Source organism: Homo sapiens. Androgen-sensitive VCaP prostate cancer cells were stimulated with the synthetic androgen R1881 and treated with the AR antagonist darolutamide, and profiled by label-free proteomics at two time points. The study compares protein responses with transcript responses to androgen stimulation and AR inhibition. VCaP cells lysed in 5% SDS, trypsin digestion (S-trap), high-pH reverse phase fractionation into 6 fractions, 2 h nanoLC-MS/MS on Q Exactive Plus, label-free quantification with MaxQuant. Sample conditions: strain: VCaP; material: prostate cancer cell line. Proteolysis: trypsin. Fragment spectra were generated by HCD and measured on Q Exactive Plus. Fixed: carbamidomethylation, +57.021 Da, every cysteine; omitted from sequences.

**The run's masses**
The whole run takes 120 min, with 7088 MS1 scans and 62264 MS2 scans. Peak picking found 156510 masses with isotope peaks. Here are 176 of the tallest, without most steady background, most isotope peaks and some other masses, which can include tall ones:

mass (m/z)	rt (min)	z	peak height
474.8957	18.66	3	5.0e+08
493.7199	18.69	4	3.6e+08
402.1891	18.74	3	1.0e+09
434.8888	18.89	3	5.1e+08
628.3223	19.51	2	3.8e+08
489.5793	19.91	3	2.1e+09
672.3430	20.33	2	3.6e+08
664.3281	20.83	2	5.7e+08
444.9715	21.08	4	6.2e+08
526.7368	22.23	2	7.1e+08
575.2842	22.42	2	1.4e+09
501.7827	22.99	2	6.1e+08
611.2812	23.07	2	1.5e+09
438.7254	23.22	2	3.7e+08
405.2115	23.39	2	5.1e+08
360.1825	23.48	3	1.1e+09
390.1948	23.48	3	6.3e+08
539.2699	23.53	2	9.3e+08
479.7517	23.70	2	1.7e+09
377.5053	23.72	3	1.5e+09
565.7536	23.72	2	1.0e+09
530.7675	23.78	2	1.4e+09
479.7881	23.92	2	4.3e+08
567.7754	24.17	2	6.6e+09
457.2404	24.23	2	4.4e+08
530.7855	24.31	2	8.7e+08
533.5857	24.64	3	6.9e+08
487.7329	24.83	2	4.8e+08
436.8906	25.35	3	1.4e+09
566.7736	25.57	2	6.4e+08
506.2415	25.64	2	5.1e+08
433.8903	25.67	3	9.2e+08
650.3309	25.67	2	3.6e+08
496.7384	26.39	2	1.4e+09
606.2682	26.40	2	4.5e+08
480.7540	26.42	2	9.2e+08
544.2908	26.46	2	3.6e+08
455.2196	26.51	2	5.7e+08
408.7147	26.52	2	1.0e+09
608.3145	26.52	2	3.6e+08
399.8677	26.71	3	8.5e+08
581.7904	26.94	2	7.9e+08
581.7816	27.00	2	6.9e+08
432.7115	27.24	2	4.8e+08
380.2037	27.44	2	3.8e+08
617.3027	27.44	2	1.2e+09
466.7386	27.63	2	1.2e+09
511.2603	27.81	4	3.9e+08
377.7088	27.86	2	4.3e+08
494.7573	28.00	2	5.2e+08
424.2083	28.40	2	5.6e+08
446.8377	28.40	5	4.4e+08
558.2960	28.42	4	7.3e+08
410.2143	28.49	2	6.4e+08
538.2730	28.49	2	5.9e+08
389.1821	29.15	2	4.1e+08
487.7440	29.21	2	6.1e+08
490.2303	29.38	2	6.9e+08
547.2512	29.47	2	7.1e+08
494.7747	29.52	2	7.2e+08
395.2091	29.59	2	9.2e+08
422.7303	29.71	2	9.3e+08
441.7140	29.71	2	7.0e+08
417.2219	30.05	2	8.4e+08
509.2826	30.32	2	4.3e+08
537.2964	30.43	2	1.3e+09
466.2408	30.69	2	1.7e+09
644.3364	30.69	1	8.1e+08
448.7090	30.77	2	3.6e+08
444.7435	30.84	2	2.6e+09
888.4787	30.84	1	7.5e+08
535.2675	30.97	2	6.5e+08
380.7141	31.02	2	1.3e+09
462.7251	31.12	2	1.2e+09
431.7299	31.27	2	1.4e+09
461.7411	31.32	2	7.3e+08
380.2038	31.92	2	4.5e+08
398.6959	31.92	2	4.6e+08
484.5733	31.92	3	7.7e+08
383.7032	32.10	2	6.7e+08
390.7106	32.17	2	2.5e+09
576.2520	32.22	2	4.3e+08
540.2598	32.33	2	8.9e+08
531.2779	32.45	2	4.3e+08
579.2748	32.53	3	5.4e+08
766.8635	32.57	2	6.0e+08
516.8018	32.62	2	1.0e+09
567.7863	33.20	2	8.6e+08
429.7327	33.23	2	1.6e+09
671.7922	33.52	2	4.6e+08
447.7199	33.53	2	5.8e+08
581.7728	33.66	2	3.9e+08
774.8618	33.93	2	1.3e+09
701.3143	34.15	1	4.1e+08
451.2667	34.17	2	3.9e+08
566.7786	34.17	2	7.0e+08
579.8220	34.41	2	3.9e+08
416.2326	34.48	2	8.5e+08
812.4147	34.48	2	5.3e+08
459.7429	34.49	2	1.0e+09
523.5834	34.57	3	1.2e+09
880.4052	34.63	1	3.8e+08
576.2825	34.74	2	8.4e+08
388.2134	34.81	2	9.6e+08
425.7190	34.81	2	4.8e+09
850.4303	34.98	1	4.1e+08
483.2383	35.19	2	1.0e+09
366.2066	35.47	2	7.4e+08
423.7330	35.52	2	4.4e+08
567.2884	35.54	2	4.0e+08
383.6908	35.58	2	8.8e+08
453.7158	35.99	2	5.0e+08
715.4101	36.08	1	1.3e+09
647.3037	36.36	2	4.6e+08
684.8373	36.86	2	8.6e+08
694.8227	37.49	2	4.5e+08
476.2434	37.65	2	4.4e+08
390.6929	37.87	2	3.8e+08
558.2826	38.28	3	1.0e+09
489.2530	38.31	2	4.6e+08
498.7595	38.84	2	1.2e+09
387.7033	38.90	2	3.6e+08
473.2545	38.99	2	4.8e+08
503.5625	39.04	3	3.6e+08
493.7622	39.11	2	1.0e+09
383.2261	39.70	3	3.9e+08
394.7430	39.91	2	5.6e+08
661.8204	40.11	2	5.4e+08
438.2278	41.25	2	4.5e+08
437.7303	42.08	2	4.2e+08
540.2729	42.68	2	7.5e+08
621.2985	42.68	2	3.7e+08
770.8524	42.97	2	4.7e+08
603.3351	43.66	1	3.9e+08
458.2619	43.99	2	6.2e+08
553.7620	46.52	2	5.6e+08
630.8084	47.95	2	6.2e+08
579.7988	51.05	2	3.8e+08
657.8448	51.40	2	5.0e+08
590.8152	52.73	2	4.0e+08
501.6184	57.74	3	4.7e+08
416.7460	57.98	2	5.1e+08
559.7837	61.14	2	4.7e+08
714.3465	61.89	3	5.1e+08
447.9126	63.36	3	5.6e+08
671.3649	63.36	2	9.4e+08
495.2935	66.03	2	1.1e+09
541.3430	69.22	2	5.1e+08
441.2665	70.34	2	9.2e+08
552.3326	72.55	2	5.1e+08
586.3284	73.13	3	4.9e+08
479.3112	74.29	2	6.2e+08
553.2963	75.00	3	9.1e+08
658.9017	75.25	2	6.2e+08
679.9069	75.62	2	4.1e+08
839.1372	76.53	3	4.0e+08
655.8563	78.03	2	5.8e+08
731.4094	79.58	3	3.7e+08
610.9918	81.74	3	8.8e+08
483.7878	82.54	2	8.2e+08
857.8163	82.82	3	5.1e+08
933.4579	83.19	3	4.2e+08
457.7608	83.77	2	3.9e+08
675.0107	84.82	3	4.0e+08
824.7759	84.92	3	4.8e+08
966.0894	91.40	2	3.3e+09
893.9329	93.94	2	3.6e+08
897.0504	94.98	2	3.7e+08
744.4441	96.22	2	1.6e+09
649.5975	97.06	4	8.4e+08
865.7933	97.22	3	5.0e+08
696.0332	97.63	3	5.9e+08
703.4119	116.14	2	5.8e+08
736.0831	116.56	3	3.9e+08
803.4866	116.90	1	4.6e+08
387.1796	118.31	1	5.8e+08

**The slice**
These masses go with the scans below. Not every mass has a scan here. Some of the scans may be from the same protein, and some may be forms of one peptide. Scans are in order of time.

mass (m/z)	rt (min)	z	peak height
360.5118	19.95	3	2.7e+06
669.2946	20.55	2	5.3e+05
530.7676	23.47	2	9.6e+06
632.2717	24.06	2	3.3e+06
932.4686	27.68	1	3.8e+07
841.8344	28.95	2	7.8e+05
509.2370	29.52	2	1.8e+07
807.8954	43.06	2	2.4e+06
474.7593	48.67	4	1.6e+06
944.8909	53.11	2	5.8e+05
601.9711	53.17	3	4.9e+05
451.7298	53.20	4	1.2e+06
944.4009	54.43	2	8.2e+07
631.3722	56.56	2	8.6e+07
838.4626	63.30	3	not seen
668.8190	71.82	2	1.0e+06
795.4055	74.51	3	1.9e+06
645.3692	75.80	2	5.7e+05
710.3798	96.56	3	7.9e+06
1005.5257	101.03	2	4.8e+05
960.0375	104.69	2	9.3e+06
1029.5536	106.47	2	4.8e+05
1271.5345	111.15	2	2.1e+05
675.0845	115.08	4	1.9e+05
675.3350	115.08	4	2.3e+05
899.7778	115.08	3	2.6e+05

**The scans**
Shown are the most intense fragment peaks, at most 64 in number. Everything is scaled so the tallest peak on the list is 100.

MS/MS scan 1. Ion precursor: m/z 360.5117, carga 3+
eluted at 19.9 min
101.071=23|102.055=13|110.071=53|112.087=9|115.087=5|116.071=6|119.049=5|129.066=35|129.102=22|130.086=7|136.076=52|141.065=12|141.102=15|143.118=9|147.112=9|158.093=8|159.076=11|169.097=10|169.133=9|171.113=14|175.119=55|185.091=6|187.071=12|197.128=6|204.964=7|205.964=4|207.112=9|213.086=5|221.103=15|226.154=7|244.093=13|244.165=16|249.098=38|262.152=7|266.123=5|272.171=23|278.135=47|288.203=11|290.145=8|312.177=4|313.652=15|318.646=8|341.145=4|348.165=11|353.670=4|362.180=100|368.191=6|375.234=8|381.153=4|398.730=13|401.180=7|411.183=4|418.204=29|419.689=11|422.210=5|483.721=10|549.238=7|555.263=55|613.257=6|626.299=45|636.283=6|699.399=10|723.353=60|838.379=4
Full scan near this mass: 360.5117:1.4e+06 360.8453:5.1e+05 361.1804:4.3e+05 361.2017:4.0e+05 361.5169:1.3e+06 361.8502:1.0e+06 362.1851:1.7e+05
Annotated peaks: 175.119 (y1 +R); 290.145 (y2 +D); 418.204 (y3 +Q); 555.263 (y4 +H); 278.135 (y4²⁺); 626.299 (y5 +A); 313.652 (y5²⁺); 723.353 (y6 +P); 362.180 (y6²⁺); 838.379 (y7 +D); 419.689 (y7²⁺); 483.721 (y9²⁺ +GA); 171.113 (b2 +LG); 158.093 (y1-NH3); 401.180 (y3-NH3); 353.670 (y6-NH3²⁺); 411.183 (y7-NH3²⁺); 143.118 (a2); 129.066 (internal-GA); 141.102 (internal-PA-CO); 159.076 (internal-AD-CO); 169.097 (internal-PA); 185.091 (internal-DP-CO); 187.071 (internal-AD); 213.086 (internal-DP); 244.093 (internal-QD); 266.123 (internal-HQ); 341.145 (internal-GADP); 381.153 (internal-HQD); 549.238 (internal-PAHQD); 101.071 (immonium Q); 110.071 (immonium H); 112.087 (immonium R-NH3)
Proposed peptides:
1) LGADPAHQDR, 0.99
Protein: NF-kappa-B inhibitor-like protein 1 (NFKBIL1, Q9UBC1)

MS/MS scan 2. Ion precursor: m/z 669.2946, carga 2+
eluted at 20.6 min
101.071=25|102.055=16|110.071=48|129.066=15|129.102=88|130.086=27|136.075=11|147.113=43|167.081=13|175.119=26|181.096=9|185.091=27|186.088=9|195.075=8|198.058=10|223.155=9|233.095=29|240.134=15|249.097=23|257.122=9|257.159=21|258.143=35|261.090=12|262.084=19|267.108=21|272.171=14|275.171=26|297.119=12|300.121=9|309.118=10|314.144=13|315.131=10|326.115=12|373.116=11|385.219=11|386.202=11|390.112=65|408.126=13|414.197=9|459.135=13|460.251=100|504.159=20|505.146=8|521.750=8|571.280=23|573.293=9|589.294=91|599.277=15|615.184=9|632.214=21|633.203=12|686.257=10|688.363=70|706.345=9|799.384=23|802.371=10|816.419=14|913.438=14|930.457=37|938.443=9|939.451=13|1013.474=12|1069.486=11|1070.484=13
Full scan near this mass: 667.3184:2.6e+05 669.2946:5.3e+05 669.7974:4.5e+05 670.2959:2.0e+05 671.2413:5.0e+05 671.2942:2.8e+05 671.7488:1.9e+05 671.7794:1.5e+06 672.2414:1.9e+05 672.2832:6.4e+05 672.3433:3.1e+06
Annotated peaks: 147.113 (y1 +K); 275.171 (y2 +Q); 460.251 (y4 +GQ); 589.294 (y5 +E); 688.363 (y6 +V); 816.419 (y7 +Q); 930.457 (y8 +N); 261.090 (b2 +EM); 408.126 (b3 +M(ox)); 129.102 (y1-H2O); 130.086 (y1-NH3); 257.159 (y2-H2O); 258.143 (y2-NH3); 385.219 (y3-H2O); 386.202 (y3-NH3); 571.280 (y5-H2O); 913.438 (y8-NH3); 390.112 (b3-H2O); 504.159 (b4-H2O); 505.146 (b4-NH3); 632.214 (b5-H2O); 633.203 (b5-NH3); 102.055 (a1); 233.095 (a2); 186.088 (internal-GQ); 257.122 (internal-QQ); 262.084 (internal-M(ox)N); 297.119 (internal-EGQ-H2O); 314.144 (internal-GQQ); 315.131 (internal-EGQ); 414.197 (internal-QVEG); 101.071 (immonium Q)
Proposed peptides:
1) EMM(ox)NQVEGQQK, 0.99
Protein: Oxysterol-binding protein-related protein 10 (OSBPL10, Q9BXB5)

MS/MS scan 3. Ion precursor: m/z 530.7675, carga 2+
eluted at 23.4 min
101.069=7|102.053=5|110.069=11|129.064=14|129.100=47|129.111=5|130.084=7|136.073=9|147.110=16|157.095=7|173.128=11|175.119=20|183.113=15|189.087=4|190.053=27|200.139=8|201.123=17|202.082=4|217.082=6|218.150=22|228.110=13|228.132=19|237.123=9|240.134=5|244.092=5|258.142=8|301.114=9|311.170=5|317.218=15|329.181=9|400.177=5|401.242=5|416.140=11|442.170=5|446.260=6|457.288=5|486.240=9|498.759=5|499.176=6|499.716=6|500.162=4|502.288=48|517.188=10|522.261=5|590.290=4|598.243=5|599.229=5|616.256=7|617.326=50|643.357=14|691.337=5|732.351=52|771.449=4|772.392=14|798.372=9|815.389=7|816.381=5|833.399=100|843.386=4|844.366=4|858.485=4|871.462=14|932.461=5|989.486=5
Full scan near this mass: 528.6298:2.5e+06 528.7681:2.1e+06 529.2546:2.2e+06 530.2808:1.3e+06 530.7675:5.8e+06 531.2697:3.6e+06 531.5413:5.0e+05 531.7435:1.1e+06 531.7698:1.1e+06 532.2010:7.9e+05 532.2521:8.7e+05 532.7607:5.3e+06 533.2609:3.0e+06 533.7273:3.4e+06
Annotated peaks: 175.119 (y1 +R); 617.326 (y5); 732.351 (y6 +D); 833.399 (y7 +T); 932.461 (y8 +V); 228.132 (b2 +QV); 329.181 (b3 +T); 815.389 (y7-H2O); 311.170 (b3-H2O); 101.069 (a1); 200.139 (a2); 102.053 (immonium E)
Proposed peptides:
1) QVTDLEAER, 0.99
Protein: TNFAIP3-interacting protein 1 (TNIP1, Q15025)

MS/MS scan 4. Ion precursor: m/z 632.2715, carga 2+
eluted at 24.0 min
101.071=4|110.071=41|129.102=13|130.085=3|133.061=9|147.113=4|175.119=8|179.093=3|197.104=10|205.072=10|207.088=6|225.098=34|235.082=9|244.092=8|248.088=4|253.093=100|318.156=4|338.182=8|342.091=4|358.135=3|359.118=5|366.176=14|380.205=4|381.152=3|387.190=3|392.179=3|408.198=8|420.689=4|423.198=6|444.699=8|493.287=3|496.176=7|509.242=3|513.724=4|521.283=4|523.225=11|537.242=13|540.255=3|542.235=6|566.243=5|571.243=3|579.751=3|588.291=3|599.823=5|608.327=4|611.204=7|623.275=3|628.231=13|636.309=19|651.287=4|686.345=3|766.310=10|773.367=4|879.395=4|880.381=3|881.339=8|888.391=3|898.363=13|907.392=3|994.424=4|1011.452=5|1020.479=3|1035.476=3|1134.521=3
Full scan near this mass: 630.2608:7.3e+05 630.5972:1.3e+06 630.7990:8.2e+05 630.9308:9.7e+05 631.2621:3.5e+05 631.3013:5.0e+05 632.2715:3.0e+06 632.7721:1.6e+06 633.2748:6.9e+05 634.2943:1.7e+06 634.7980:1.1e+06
Annotated peaks: 133.061 (y1 +N); 248.088 (y2 +D); 628.231 (y5 +HDQ); 898.363 (y8 +GNV); 1011.452 (y9 +L); 253.093 (b2 +(fo)-SH); 366.176 (b3 +L); 423.198 (b4 +G); 537.242 (b5 +N); 636.309 (b6 +V); 773.367 (b7 +H); 387.190 (b7²⁺); 888.391 (b8 +D); 444.699 (b8²⁺); 566.243 (b10²⁺ +QD); 358.135 (y3-H2O); 359.118 (y3-NH3); 611.204 (y5-NH3); 881.339 (y8-NH3); 994.424 (y9-NH3); 235.082 (b2-H2O); 225.098 (a2); 338.182 (a3); 244.092 (internal-DQ); 381.152 (internal-HDQ); 408.198 (internal-GNVH); 496.176 (internal-HDQD); 101.071 (immonium Q); 110.071 (immonium H)
Proposed peptides:
1) (fo)-SHLGNVHDQDN, 0.90
Protein: PEST proteolytic signal-containing nuclear protein (PCNP, Q8WW12)

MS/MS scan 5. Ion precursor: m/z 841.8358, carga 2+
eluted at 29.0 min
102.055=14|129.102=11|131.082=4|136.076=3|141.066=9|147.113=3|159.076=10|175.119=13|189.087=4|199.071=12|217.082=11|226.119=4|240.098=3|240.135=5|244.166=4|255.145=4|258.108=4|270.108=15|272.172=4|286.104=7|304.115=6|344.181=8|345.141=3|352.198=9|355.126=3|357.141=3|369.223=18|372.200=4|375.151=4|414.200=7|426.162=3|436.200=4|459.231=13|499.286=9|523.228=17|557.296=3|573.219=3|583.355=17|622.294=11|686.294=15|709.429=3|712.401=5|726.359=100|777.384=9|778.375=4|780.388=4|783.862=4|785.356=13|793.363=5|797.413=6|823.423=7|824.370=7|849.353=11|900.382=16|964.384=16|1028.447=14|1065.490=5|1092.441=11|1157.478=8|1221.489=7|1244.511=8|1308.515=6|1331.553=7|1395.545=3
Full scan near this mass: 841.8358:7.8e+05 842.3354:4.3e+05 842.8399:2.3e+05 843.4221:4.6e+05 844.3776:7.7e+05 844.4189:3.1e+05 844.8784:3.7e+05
Annotated peaks: 175.119 (y1 +R); 436.200 (y3 +NM(ox)); 523.228 (y4 +S); 686.294 (y5 +Y); 849.353 (y6 +Y); 964.384 (y7 +D); 1092.441 (y8 +Q); 1221.489 (y9 +E); 1308.515 (y10 +S); 1395.545 (y11 +S); 159.076 (b2 +AS); 375.151 (b4 +ES); 372.200 (y3-CH4SO); 459.231 (y4-CH4SO); 622.294 (y5-CH4SO); 785.356 (y6-CH4SO); 900.382 (y7-CH4SO); 1028.447 (y8-CH4SO); 1157.478 (y9-CH4SO); 1244.511 (y10-CH4SO); 1331.553 (y11-CH4SO); 141.066 (b2-H2O); 270.108 (b3-H2O); 357.141 (b4-H2O); 573.219 (b6-H2O); 131.082 (a2); 286.104 (internal-SES-H2O); 304.115 (internal-SES); 345.141 (internal-SEQ); 102.055 (immonium E); 136.076 (immonium Y)
Proposed peptides:
1) ASESSEQDYYSNM(ox)R, 0.99
Protein: RNA-binding protein 45 (RBM45, Q8IUH3)

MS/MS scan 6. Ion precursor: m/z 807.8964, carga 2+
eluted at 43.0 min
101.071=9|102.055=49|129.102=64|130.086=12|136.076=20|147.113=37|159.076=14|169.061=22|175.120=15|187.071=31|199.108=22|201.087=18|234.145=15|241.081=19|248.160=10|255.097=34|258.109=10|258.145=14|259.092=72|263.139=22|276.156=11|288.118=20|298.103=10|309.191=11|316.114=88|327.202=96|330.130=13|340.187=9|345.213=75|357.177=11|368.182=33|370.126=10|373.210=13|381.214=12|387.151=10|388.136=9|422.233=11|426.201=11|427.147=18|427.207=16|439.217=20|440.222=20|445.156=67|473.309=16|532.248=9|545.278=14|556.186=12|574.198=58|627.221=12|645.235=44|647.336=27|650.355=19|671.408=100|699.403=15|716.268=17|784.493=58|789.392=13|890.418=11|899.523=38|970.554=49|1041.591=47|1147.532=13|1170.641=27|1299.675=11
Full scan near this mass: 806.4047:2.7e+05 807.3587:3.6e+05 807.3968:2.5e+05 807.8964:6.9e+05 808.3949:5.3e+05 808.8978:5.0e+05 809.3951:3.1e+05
Annotated peaks: 147.113 (y1 +K); 248.160 (y2 +T); 345.213 (y3 +P); 473.309 (y4 +K); 671.408 (y6 +PT); 784.493 (y7 +L); 899.523 (y8 +D); 970.554 (y9 +A); 1041.591 (y10 +A); 1170.641 (y11 +E); 1299.675 (y12 +E); 187.071 (b2 +(fo)-SA); 316.114 (b3 +E); 445.156 (b4 +E); 574.198 (b5 +E); 645.235 (b6 +A); 716.268 (b7 +A); 129.102 (y1-H2O); 130.086 (y1-NH3); 327.202 (y3-H2O); 169.061 (b2-H2O); 298.103 (b3-H2O); 427.147 (b4-H2O); 556.186 (b5-H2O); 627.221 (b6-H2O); 159.076 (a2); 288.118 (a3); 199.108 (internal-PT); 201.087 (internal-AE); 241.081 (internal-EE-H2O); 258.109 (internal-AAD); 259.092 (internal-EE); 330.130 (internal-AEE); 370.126 (internal-EEE-H2O); 387.151 (internal-EAAD); 388.136 (internal-EEE); 102.055 (immonium E)
Proposed peptides:
1) (fo)-SAEEEAADLPTKPTK, 0.85
Protein: PEST proteolytic signal-containing nuclear protein (PCNP, Q8WW12)

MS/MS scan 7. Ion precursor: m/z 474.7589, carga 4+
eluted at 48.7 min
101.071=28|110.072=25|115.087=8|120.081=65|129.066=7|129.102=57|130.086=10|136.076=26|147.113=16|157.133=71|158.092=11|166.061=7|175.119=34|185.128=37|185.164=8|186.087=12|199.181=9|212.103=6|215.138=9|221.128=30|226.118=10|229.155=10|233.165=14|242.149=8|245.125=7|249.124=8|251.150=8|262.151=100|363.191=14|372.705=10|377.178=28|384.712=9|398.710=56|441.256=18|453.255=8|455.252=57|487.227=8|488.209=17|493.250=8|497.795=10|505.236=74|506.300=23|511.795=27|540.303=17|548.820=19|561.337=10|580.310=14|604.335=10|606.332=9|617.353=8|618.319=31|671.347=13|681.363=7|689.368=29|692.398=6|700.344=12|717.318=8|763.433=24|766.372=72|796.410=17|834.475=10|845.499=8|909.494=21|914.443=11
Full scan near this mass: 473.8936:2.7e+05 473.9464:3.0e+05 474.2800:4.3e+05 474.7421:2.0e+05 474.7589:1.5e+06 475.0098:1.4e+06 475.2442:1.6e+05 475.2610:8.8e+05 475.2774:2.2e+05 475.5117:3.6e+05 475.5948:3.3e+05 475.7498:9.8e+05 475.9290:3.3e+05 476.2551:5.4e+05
Annotated peaks: 175.119 (y1 +R); 262.151 (y2 +S); 377.178 (y3 +D); 505.236 (y4 +Q); 618.319 (y5 +L); 363.191 (b6²⁺); 796.410 (b7 +A); 398.710 (b7²⁺); 909.494 (b8 +L); 455.252 (b8²⁺); 511.795 (b9²⁺ +L); 540.303 (b10²⁺ +G); 604.335 (b11²⁺ +Q); 158.092 (y1-NH3); 245.125 (y2-NH3); 487.227 (y4-H2O); 488.209 (y4-NH3); 671.347 (y6-H2O); 845.499 (b8-CH4SO); 157.133 (internal-AL-CO); 185.128 (internal-AL); 186.087 (internal-GQ); 242.149 (internal-LQ); 101.071 (immonium Q); 110.072 (immonium H)
Proposed peptides:
1) KLM(ox)HQAALLGQALQDSR, 0.99
Protein: Thioredoxin reductase 1, cytoplasmic (TXNRD1, Q16881)

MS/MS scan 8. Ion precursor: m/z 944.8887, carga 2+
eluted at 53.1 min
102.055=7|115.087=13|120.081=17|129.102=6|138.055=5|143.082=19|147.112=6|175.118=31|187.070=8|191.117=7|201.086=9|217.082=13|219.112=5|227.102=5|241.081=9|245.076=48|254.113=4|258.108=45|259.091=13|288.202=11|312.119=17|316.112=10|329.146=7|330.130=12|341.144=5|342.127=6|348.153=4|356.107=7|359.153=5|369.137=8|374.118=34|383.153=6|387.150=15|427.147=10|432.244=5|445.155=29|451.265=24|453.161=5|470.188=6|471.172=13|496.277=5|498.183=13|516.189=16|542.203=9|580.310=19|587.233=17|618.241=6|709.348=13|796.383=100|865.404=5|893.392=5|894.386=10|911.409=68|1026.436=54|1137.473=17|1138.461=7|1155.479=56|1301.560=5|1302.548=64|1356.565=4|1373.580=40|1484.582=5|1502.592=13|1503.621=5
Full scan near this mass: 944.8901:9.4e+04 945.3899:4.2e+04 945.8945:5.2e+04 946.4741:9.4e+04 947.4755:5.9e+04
Annotated peaks: 175.118 (y1 +R); 288.202 (y2 +I); 451.265 (y3 +Y); 580.310 (y4 +E); 709.348 (y5 +E); 796.383 (y6 +S); 911.409 (y7 +N(deam)); 1026.436 (y8 +D); 1155.479 (y9 +E); 1302.548 (y10 +F); 1373.580 (y11 +A); 143.082 (b2 +AA); 258.108 (b3 +D); 387.150 (b4 +E); 516.189 (b5 +E); 587.233 (b6 +A); 893.392 (y7-H2O); 894.386 (y7-NH3); 1137.473 (y9-H2O); 1138.461 (y9-NH3); 1356.565 (y11-NH3); 369.137 (b4-H2O); 498.183 (b5-H2O); 115.087 (a2); 359.153 (a4); 187.070 (internal-AD); 191.117 (internal-AF-CO); 201.086 (internal-EA); 217.082 (internal-SE); 219.112 (internal-AF); 241.081 (internal-EE-H2O); 245.076 (internal-DE); 259.091 (internal-EE); 312.119 (internal-EEA-H2O); 316.112 (internal-ADE); 330.130 (internal-EEA); 348.153 (internal-EAF); 356.107 (internal-DEE-H2O); 374.118 (internal-DEE); 445.155 (internal-ADEE); 102.055 (immonium E); 120.081 (immonium F)
Proposed peptides:
1) AADEEAFEDN(deam)SEEYIR, 0.99
Protein: Exportin-2 (CSE1L, P55060)

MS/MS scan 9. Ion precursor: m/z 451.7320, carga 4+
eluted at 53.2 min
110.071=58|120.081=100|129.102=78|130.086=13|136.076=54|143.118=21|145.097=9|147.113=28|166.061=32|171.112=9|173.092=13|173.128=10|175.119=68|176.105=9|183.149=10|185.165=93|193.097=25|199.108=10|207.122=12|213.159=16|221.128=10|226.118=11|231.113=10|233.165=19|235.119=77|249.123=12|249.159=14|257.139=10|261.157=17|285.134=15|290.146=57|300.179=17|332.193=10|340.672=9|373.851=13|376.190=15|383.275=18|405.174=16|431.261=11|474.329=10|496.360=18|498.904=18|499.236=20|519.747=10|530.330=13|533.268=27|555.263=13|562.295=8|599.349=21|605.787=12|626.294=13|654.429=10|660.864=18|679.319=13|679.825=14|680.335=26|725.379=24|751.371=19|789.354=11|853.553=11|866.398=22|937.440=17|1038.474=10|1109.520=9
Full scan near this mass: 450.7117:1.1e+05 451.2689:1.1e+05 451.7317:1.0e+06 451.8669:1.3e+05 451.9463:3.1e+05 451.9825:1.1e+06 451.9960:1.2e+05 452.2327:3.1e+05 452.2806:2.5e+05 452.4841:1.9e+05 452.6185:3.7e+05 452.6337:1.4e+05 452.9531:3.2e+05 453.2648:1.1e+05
Annotated peaks: 175.119 (y1 +R); 290.146 (y2 +D); 405.174 (y3 +D); 533.268 (y4 +K); 680.335 (y5 +F); 340.672 (y5²⁺); 751.371 (y6 +A); 376.190 (y6²⁺); 866.398 (y7 +D); 937.440 (y8 +A); 1038.474 (y9 +T); 519.747 (y9²⁺); 1109.520 (y10 +A); 555.263 (y10²⁺); 605.787 (y11²⁺ +T); 679.319 (y12²⁺ +F); 498.904 (y13³⁺ +H); 213.159 (b2 +VI); 185.165 (a2); 145.097 (internal-TA-CO); 173.092 (internal-TA); 207.122 (internal-PH-CO); 221.128 (internal-FT-CO); 231.113 (internal-FT-H2O); 235.119 (internal-PH); 249.123 (internal-FT); 257.139 (internal-HF-CO); 285.134 (internal-HF); 110.071 (immonium H); 120.081 (immonium F); 499.236 (y13³⁺ iso1); 679.825 (y12²⁺ iso1)
Proposed peptides:
1) VIPHFTATADAFKDDR, 0.99
Protein: Protein disulfide-isomerase A5 (PDIA5, Q14554)

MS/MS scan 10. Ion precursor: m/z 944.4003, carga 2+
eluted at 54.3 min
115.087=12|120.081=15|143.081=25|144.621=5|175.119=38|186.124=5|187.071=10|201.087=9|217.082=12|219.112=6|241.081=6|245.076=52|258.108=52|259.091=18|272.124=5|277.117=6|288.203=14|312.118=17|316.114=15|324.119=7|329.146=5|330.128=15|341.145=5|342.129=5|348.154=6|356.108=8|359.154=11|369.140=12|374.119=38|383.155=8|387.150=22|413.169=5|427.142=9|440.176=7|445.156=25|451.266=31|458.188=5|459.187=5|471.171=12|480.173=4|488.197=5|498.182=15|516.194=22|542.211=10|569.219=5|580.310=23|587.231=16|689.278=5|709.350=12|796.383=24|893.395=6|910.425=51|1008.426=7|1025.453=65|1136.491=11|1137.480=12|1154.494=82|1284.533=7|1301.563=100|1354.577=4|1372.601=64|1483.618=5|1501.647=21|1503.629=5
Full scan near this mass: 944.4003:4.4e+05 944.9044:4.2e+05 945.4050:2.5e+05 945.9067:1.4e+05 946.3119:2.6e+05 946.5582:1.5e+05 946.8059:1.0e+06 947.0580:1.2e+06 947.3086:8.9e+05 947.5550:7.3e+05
Compared with scan 8, this peptide measures about 0.98 Da lighter. The peaks in common include scan 8's b5, b6, y1, y2, y3, y4, y5 and y6. Moved by the same mass: that scan's y7 to 910.425, y8 to 1025.453, y9 to 1154.494, y10 to 1301.563, y11 to 1372.601.
Annotated peaks: 175.119 (y1 +R); 288.203 (y2 +I); 451.266 (y3 +Y); 580.310 (y4 +E); 709.350 (y5 +E); 796.383 (y6 +S); 910.425 (y7 +N); 1025.453 (y8 +D); 1154.494 (y9 +E); 1301.563 (y10 +F); 1372.601 (y11 +A); 1501.647 (y12 +E); 143.081 (b2 +AA); 258.108 (b3 +D); 387.150 (b4 +E); 516.194 (b5 +E); 587.231 (b6 +A); 893.395 (y7-NH3); 1008.426 (y8-NH3); 1136.491 (y9-H2O); 1284.533 (y10-NH3); 369.140 (b4-H2O); 498.182 (b5-H2O); 569.219 (b6-H2O); 115.087 (a2); 359.154 (a4); 488.197 (a5); 187.071 (internal-AD); 201.087 (internal-EA); 217.082 (internal-SE); 219.112 (internal-AF); 241.081 (internal-EE-H2O); 245.076 (internal-DE); 259.091 (internal-EE); 277.117 (internal-FE); 312.118 (internal-EEA-H2O); 316.114 (internal-ADE); 330.128 (internal-EEA); 348.154 (internal-EAF); 356.108 (internal-DEE-H2O); 374.119 (internal-DEE); 445.156 (internal-ADEE); 120.081 (immonium F)
Proposed peptides:
1) AADEEAFEDNSEEYIR, 0.99
Protein: Exportin-2 (CSE1L, P55060)

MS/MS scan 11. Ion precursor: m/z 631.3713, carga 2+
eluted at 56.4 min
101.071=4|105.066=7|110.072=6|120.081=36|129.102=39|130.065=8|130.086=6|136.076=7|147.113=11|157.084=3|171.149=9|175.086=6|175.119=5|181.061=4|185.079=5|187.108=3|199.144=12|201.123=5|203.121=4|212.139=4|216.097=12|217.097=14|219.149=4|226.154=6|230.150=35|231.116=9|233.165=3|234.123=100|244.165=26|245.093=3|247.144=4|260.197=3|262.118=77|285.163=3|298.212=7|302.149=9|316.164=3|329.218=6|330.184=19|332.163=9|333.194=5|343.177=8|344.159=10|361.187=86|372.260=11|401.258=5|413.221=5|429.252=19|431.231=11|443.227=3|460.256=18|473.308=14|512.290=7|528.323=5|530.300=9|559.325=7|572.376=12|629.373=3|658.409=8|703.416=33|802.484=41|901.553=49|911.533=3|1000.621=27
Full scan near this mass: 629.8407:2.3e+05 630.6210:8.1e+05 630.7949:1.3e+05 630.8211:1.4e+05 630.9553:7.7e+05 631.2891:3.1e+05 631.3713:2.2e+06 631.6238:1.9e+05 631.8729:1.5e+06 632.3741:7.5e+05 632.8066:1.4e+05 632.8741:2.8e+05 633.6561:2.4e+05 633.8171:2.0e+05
Annotated peaks: 147.113 (y1 +K); 244.165 (y2 +P); 372.260 (y3 +K); 473.308 (y4 +T); 572.376 (y5 +V); 703.416 (y6 +M); 802.484 (y7 +V); 901.553 (y8 +V); 1000.621 (y9 +V); 262.118 (b2 +NF); 361.187 (b3 +V); 460.256 (b4 +V); 559.325 (b5 +V); 129.102 (y1-H2O); 130.086 (y1-NH3); 226.154 (y2-H2O); 245.093 (b2-NH3); 343.177 (b3-H2O); 344.159 (b3-NH3); 443.227 (b4-NH3); 234.123 (a2); 333.194 (a3); 171.149 (internal-VV-CO); 199.144 (internal-VV); 201.123 (internal-VT); 203.121 (internal-VM-CO); 212.139 (internal-TK-H2O); 219.149 (internal-FV-CO); 230.150 (internal-TK); 231.116 (internal-VM); 247.144 (internal-FV); 298.212 (internal-VVV); 329.218 (internal-VTK); 330.184 (internal-VVM); 332.163 (internal-MVT); 429.252 (internal-VVVM); 431.231 (internal-VMVT); 120.081 (immonium F)
Proposed peptides:
1) NFVVVMVTKPK, 0.99
Protein: UV excision repair protein RAD23 homolog B (RAD23B, P54727)

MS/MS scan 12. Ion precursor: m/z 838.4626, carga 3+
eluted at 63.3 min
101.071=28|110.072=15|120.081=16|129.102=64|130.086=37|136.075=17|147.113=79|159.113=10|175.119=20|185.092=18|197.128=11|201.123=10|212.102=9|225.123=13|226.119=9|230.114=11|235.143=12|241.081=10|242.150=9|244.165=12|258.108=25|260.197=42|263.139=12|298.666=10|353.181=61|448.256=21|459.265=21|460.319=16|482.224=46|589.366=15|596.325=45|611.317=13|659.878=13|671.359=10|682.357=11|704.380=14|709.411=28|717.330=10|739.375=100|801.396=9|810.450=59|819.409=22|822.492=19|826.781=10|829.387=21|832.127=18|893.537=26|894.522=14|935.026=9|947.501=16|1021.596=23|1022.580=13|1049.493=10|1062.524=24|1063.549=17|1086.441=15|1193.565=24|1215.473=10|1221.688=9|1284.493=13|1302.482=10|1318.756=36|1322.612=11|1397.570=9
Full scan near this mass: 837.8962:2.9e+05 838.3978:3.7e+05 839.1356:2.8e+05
Annotated peaks: 175.119 (y1 +R); 459.265 (y4 +GLN); 596.325 (y5 +H); 298.666 (y5²⁺); 709.411 (y6 +I); 822.492 (y7 +L); 893.537 (y8 +A); 1021.596 (y9 +Q); 1221.688 (y11 +SI); 1318.756 (y12 +P); 659.878 (y12²⁺); 935.026 (y17²⁺); 230.114 (b2 +QT); 212.102 (b2-H2O); 1049.493 (b10-H2O); 101.071 (a1); 110.072 (immonium H)
Proposed peptides:
1) QTTSNLGHLN(deam)KPSIQALIHGLNR, 0.65
2) QTTSNLGHLNKPSIQALIHGLNR with an M+1 precursor, 0.25
Protein: 26S proteasome non-ATPase regulatory subunit 14 (PSMD14, O00487)

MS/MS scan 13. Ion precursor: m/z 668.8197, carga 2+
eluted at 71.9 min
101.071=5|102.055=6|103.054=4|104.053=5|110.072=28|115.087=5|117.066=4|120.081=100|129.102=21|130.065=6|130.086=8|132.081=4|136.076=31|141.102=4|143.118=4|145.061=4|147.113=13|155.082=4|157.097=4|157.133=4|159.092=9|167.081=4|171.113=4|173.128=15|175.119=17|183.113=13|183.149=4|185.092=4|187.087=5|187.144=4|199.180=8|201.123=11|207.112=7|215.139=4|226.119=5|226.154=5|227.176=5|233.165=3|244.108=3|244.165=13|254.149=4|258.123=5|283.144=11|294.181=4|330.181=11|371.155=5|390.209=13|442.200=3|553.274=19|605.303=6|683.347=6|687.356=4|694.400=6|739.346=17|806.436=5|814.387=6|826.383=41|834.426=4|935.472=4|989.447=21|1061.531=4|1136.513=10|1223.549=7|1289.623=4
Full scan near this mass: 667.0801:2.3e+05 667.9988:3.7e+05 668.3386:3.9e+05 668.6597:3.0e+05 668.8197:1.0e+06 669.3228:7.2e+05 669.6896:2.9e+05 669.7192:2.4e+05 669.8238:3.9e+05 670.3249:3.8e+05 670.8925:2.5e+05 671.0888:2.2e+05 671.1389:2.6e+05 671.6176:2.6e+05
Annotated peaks: 175.119 (y1 +R); 390.209 (y4 +GSA); 553.274 (y5 +Y); 739.346 (y6 +W); 826.383 (y7 +S); 989.447 (y8 +Y); 1136.513 (y9 +F); 1223.549 (y10 +S); 201.123 (b2 +LS); 183.113 (b2-H2O); 330.181 (b3-H2O); 173.128 (a2); 117.066 (internal-GS-CO); 145.061 (internal-GS); 120.081 (immonium F); 136.076 (immonium Y); 159.092 (immonium W)
Proposed peptides:
1) LSFYSWYGSAR, 0.99
Protein: Post-GPI attachment to proteins factor 6 (PGAP6, Q9HCN3)

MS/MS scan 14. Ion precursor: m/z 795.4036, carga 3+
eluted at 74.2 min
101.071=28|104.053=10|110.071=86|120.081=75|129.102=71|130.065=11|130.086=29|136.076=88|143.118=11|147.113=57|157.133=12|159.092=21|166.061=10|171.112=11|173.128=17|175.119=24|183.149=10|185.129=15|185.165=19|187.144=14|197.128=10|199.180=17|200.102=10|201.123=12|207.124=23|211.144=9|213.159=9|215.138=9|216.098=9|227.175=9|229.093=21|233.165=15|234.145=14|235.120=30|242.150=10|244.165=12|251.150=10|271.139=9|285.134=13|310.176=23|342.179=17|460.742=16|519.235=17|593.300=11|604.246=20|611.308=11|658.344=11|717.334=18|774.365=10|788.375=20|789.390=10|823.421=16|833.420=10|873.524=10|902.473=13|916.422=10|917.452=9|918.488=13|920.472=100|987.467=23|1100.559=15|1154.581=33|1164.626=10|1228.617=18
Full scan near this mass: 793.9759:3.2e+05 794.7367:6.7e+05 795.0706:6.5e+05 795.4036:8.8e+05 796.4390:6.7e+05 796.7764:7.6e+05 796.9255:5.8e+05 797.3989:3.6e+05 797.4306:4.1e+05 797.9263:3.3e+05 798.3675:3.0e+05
Annotated peaks: 147.113 (y1 +K); 310.176 (y2 +Y); 823.421 (y7); 920.472 (y8 +P); 460.742 (y8²⁺); 1154.581 (y10 +PH); 833.420 (y15²⁺); 918.488 (y17²⁺ +GI); 658.344 (y18³⁺ +H); 604.246 (b5); 717.334 (b6 +I); 788.375 (b7 +A); 916.422 (b8 +Q); 987.467 (b9 +A); 1100.559 (b10 +L); 1228.617 (b11 +Q); 129.102 (y1-H2O); 130.086 (y1-NH3); 902.473 (y8-H2O); 789.390 (y14-NH3²⁺); 143.118 (internal-GI-CO); 157.133 (internal-IA-CO); 171.112 (internal-GI); 173.128 (internal-SL-CO); 185.129 (internal-IA); 200.102 (internal-AQ); 201.123 (internal-SL); 207.124 (internal-PH-CO); 235.120 (internal-PH); 242.150 (internal-LQ); 271.139 (internal-AQA); 285.134 (internal-FH); 101.071 (immonium Q); 110.071 (immonium H); 120.081 (immonium F); 136.076 (immonium Y)
Proposed peptides:
1) FDFHGIAQALQPHPPESSLYK with an M+2 precursor, 0.99
Protein: Transcriptional regulator ERG (ERG, P11308)

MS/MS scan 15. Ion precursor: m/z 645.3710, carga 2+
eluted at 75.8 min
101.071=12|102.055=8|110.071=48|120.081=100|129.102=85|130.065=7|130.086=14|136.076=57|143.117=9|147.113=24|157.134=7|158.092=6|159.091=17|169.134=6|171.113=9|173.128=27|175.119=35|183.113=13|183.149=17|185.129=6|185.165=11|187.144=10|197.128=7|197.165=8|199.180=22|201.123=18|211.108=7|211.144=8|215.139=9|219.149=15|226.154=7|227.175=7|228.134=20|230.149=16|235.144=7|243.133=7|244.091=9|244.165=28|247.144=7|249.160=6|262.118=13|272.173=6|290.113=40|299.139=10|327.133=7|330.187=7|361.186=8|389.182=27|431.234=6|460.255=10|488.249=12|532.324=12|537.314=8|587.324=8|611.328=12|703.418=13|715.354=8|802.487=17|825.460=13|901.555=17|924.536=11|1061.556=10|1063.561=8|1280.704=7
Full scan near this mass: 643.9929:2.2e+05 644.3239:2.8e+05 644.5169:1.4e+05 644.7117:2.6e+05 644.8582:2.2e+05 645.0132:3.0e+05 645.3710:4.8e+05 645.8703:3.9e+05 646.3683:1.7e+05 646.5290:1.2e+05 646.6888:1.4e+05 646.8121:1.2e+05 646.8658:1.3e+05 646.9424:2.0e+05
Compared with scan 11, the neutral mass is about 28.00 Da heavier. Shared peaks include that scan's y1, y2, y6, y7 and y8. Moved by the same mass: that scan's b2 to 290.113, b3 to 389.182, b4 to 488.249, b5 to 587.324.
Annotated peaks: 147.113 (y1 +K); 244.165 (y2 +P); 703.418 (y6); 802.487 (y7 +V); 901.555 (y8 +V); 290.113 (b2 +(fo)-NF); 389.182 (b3 +V); 488.249 (b4 +V); 587.324 (b5 +V); 129.102 (y1-H2O); 130.086 (y1-NH3); 226.154 (y2-H2O); 262.118 (a2); 361.186 (a3); 460.255 (a4); 330.187 (internal-VVM); 431.234 (internal-VMVT); 120.081 (immonium F)
Proposed peptides:
1) (fo)-NFVVVMVTKPK, 0.85
Protein: UV excision repair protein RAD23 homolog B (RAD23B, P54727)

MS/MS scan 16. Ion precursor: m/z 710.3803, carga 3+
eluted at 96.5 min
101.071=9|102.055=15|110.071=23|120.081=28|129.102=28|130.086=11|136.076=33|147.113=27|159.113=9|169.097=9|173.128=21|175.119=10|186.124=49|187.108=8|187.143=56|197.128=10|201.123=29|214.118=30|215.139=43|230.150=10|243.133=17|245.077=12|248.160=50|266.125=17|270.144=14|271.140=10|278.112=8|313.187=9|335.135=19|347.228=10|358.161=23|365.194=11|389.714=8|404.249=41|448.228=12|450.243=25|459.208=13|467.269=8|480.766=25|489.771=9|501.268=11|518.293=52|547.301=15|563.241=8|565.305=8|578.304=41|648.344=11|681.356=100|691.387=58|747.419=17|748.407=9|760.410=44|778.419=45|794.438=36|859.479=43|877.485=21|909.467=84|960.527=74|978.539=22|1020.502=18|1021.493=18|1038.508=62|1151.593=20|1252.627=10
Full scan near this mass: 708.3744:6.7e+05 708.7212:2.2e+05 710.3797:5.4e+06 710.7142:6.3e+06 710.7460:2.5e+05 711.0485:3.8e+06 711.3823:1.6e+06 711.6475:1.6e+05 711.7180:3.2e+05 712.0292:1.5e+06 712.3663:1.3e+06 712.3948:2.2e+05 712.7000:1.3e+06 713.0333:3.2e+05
Annotated peaks: 147.113 (y1 +K); 248.160 (y2 +T); 347.228 (y3 +V); 404.249 (y4 +G); 518.293 (y5 +N); 681.356 (y6 +Y); 794.438 (y7 +L); 909.467 (y8 +D); 1038.508 (y9 +E); 1151.593 (y10 +L); 214.118 (b2 +NV); 313.187 (b3 +V); 450.243 (b4 +H); 578.304 (b5 +Q); 691.387 (b6 +L); 778.419 (b7 +S); 389.714 (b7²⁺); 877.485 (b8 +V); 978.539 (b9 +T); 489.771 (b9²⁺); 129.102 (y1-H2O); 130.086 (y1-NH3); 230.150 (y2-H2O); 501.268 (y5-NH3); 1020.502 (y9-H2O); 760.410 (b7-H2O); 859.479 (b8-H2O); 960.527 (b9-H2O); 480.766 (b9-H2O²⁺); 186.124 (a2); 159.113 (internal-SV-CO); 169.097 (internal-SV-H2O); 173.128 (internal-LS-CO); 187.108 (internal-SV); 187.143 (internal-TL-CO); 197.128 (internal-TL-H2O); 201.123 (internal-LS); 215.139 (internal-TL); 243.133 (internal-LE); 245.077 (internal-ED); 266.125 (internal-HQ); 271.140 (internal-NGV); 278.112 (internal-YN); 335.135 (internal-YNG); 358.161 (internal-LED); 365.194 (internal-VHQ); 459.208 (internal-TLED); 101.071 (immonium Q); 102.055 (immonium E); 110.071 (immonium H); 136.076 (immonium Y)
Proposed peptides:
1) NVVHQLSVTLEDLYNGVTK, 0.99
Protein: DnaJ homolog subfamily A member 4 (DNAJA4, Q8WW22)

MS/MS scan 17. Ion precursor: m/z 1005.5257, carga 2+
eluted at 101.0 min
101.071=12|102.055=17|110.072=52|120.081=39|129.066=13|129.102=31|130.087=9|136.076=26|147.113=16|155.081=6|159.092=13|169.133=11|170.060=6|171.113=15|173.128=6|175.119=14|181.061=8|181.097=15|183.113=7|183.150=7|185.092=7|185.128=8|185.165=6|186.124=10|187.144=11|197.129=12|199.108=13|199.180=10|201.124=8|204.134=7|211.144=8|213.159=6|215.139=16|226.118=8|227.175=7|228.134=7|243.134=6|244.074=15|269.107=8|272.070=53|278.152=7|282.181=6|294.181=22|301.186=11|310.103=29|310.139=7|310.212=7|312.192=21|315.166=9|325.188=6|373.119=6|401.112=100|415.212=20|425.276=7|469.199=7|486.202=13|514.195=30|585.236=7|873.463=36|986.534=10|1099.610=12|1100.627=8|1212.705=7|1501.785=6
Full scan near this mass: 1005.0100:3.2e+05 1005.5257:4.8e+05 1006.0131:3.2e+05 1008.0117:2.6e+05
Annotated peaks: no ion series assigned
Proposed peptides: no reliable match

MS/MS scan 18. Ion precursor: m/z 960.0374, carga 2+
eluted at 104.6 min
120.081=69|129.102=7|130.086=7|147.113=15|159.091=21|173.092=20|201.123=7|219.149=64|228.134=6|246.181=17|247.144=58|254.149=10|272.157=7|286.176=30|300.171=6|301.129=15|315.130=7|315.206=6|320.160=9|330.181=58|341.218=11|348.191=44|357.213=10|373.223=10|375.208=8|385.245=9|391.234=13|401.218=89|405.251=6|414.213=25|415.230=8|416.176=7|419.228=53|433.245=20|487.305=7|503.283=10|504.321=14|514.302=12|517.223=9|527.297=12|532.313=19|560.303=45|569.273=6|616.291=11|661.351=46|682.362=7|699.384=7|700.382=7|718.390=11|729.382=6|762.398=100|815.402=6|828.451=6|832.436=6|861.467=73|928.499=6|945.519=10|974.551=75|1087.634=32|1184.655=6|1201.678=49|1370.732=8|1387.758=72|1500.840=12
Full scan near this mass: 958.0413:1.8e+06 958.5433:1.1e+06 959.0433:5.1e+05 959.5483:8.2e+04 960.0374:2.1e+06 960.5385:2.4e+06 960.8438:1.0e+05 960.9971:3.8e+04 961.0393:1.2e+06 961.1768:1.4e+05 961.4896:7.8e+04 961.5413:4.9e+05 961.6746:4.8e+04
Annotated peaks: 147.113 (y1 +K); 246.181 (y2 +V); 503.283 (y4 +QE); 560.303 (y5 +G); 661.351 (y6 +T); 762.398 (y7 +T); 861.467 (y8 +V); 974.551 (y9 +L); 1087.634 (y10 +L); 1201.678 (y11 +N); 1387.758 (y12 +W); 1500.840 (y13 +I); 247.144 (b2 +FV); 348.191 (b3 +T); 419.228 (b4 +A); 532.313 (b5 +I); 718.390 (b6 +W); 832.436 (b7 +N); 945.519 (b8 +L); 129.102 (y1-H2O); 130.086 (y1-NH3); 357.213 (y3-H2O); 1184.655 (y11-NH3); 1370.732 (y12-NH3); 828.451 (y15-NH3²⁺); 330.181 (b3-H2O); 401.218 (b4-H2O); 514.302 (b5-H2O); 700.382 (b6-H2O); 815.402 (b7-NH3); 928.499 (b8-NH3); 219.149 (a2); 391.234 (a4); 504.321 (a5); 173.092 (internal-TA); 201.123 (internal-VT); 228.134 (internal-NL); 286.176 (internal-TAI); 300.171 (internal-IW); 301.129 (internal-WN); 315.130 (internal-GQE); 341.218 (internal-NLL); 385.245 (internal-VTAI); 414.213 (internal-IWN); 416.176 (internal-TGQE); 527.297 (internal-IWNL); 120.081 (immonium F); 159.091 (immonium W)
Proposed peptides:
1) FVTAIWNLLVTTGQEVK, 0.99
Protein: Exportin-2 (CSE1L, P55060)

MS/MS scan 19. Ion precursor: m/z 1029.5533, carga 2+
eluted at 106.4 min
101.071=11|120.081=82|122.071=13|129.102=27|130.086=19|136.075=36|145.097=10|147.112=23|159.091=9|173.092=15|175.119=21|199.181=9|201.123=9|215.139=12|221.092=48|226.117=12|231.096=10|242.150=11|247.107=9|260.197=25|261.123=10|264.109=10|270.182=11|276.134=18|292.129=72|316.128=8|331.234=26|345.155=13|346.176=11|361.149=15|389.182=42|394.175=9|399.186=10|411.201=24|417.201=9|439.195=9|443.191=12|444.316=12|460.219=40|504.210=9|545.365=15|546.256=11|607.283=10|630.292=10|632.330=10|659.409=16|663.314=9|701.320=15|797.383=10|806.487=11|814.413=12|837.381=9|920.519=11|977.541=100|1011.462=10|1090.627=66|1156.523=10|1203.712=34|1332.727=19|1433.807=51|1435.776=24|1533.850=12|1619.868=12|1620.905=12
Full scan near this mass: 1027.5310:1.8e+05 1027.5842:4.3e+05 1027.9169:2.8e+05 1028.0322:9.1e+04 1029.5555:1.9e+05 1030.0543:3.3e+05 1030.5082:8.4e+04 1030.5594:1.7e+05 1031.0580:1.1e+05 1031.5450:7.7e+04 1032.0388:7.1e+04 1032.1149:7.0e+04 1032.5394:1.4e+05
Annotated peaks: 147.112 (y1 +K); 260.197 (y2 +L); 331.234 (y3 +A); 444.316 (y4 +L); 545.365 (y5 +T); 659.409 (y6 +N); 920.519 (y8 +NF); 977.541 (y9 +G); 1090.627 (y10 +L); 1203.712 (y11 +I); 1433.807 (y13 +TE); 221.092 (b2 +YG); 292.129 (b3 +A); 439.195 (b4 +F); 129.102 (y1-H2O); 130.086 (y1-NH3); 607.283 (b6-H2O); 837.381 (b8-H2O); 411.201 (a4); 201.123 (internal-VT); 215.139 (internal-TL); 231.096 (internal-TE); 276.134 (internal-GAF); 417.201 (internal-SVTE); 120.081 (immonium F); 136.075 (immonium Y)
Proposed peptides:
1) YGAFSVTEILGNFNTLALK, 0.99
Protein: Zinc finger protein 618 (ZNF618, Q5T7W0)

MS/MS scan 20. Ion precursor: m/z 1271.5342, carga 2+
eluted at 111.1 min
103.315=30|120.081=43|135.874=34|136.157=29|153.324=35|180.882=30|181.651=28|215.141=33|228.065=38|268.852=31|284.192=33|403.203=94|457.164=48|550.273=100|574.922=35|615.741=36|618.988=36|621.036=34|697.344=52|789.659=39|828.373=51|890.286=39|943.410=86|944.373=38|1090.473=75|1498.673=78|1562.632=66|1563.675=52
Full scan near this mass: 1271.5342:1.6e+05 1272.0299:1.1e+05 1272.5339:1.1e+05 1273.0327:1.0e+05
Annotated peaks: 403.203 (y5); 550.273 (y6 +F); 697.344 (y7 +F); 828.373 (y8 +M); 943.410 (y9 +D); 1090.473 (y10 +F); 1498.673 (y14-CH4SO); 457.164 (b6-H2O); 120.081 (immonium F)
Proposed peptides:
1) EGGSGSPSFSSPM(ox)DIFDMFFGGGGR, 0.90
Protein: DnaJ homolog subfamily A member 4 (DNAJA4, Q8WW22)

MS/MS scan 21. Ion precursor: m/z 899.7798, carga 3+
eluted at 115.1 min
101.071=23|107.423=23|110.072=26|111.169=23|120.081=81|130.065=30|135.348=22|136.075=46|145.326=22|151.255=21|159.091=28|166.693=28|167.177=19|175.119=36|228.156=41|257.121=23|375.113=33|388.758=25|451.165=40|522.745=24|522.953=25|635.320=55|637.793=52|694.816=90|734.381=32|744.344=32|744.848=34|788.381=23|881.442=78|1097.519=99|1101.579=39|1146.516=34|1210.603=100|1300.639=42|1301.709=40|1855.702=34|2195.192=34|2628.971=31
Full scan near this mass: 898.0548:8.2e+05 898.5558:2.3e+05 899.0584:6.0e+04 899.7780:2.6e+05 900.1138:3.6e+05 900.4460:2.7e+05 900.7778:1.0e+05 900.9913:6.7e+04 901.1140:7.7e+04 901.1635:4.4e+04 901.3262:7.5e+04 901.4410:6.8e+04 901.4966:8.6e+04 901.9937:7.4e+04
Annotated peaks: 175.119 (y1 +R); 635.320 (y5); 734.381 (y6 +V); 881.442 (y7 +F); 1097.519 (y9 +SE); 1210.603 (y10 +L); 375.113 (b4); 1146.516 (b10); 637.793 (b11²⁺ +Q); 694.816 (b12²⁺ +N); 744.344 (b13²⁺ +V); 101.071 (immonium Q); 110.072 (immonium H); 120.081 (immonium F); 159.091 (immonium W); 744.848 (b13²⁺ iso1)
Proposed peptides:
1) DSGDLVHHWVQNVLSEFVMSEIR, 0.90
Protein: Zinc finger protein 618 (ZNF618, Q5T7W0)

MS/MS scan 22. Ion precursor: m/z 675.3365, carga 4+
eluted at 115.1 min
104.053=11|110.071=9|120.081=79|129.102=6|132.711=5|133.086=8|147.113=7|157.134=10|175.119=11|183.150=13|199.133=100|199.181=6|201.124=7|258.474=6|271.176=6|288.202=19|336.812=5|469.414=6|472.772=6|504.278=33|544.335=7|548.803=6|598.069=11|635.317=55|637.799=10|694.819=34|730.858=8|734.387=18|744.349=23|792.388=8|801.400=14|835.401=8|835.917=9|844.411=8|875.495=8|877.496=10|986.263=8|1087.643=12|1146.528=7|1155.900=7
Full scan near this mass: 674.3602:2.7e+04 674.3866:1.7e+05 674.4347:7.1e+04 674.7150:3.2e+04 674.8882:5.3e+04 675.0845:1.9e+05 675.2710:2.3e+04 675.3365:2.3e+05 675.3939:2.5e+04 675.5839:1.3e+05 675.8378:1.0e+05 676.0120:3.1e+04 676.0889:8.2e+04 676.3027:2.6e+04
Annotated peaks: 175.119 (y1 +R); 288.202 (y2 +I); 504.278 (y4 +SE); 635.317 (y5 +M); 734.387 (y6 +V); 1146.528 (b10); 637.799 (b11²⁺ +Q); 694.819 (b12²⁺ +N); 744.349 (b13²⁺ +V); 844.411 (b15²⁺ +LS); 271.176 (y2-NH3); 792.388 (b14-NH3²⁺); 835.401 (b15-H2O²⁺); 201.124 (internal-LS); 104.053 (immonium M); 110.071 (immonium H); 120.081 (immonium F)
Proposed peptides:
1) DSGDLVHHWVQNVLSEFVMSEIR with an M+1 precursor, 0.90
Protein: Zinc finger protein 618 (ZNF618, Q5T7W0)

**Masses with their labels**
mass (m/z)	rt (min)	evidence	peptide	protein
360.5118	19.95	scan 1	LGADPAHQDR	NFKBIL1
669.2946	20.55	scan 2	EMM(ox)NQVEGQQK	OSBPL10
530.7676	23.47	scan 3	QVTDLEAER	TNIP1
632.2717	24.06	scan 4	(fo)-SHLGNVHDQDN	PCNP
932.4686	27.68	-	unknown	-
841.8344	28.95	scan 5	ASESSEQDYYSNM(ox)R	RBM45
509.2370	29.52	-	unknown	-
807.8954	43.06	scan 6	(fo)-SAEEEAADLPTKPTK	PCNP
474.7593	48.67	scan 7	KLM(ox)HQAALLGQALQDSR	TXNRD1
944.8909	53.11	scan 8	AADEEAFEDN(deam)SEEYIR	CSE1L
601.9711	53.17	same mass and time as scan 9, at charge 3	VIPHFTATADAFKDDR	PDIA5
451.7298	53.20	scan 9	VIPHFTATADAFKDDR	PDIA5
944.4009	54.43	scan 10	AADEEAFEDNSEEYIR	CSE1L
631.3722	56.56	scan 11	NFVVVMVTKPK	RAD23B
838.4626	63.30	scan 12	QTTSNLGHLN(deam)KPSIQALIHGLNR (uncertain)	PSMD14
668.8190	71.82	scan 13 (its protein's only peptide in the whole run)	LSFYSWYGSAR	PGAP6 (rests on one peptide)
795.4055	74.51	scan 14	FDFHGIAQALQPHPPESSLYK with an M+2 precursor	ERG
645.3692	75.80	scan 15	(fo)-NFVVVMVTKPK	RAD23B
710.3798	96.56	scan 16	NVVHQLSVTLEDLYNGVTK	DNAJA4
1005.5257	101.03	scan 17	unknown	-
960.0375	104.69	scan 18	FVTAIWNLLVTTGQEVK	CSE1L
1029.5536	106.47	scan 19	YGAFSVTEILGNFNTLALK	ZNF618
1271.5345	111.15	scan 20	EGGSGSPSFSSPM(ox)DIFDMFFGGGGR	DNAJA4
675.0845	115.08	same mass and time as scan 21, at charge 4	DSGDLVHHWVQNVLSEFVMSEIR	ZNF618
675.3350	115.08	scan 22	DSGDLVHHWVQNVLSEFVMSEIR with an M+1 precursor	ZNF618
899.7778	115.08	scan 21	DSGDLVHHWVQNVLSEFVMSEIR	ZNF618

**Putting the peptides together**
- Scans 4 and 6: 2 peptides of PEST proteolytic signal-containing nuclear protein (PCNP, Q8WW12). These scans cover residues 53-67 and 168-178 of its 178 residues.
- Scans 8, 10 and 18: 2 peptides of Exportin-2 (CSE1L, P55060). These scans cover residues 293-309 and 356-371 of its 971 residues.
- Scans 16 and 20: 2 peptides of DnaJ homolog subfamily A member 4 (DNAJA4, Q8WW22). These scans cover residues 74-98 and 107-125 of its 397 residues.
- Scans 19, 21 and 22: 2 peptides of Zinc finger protein 618 (ZNF618, Q5T7W0). These scans cover residues 506-524 and 590-612 of its 954 residues.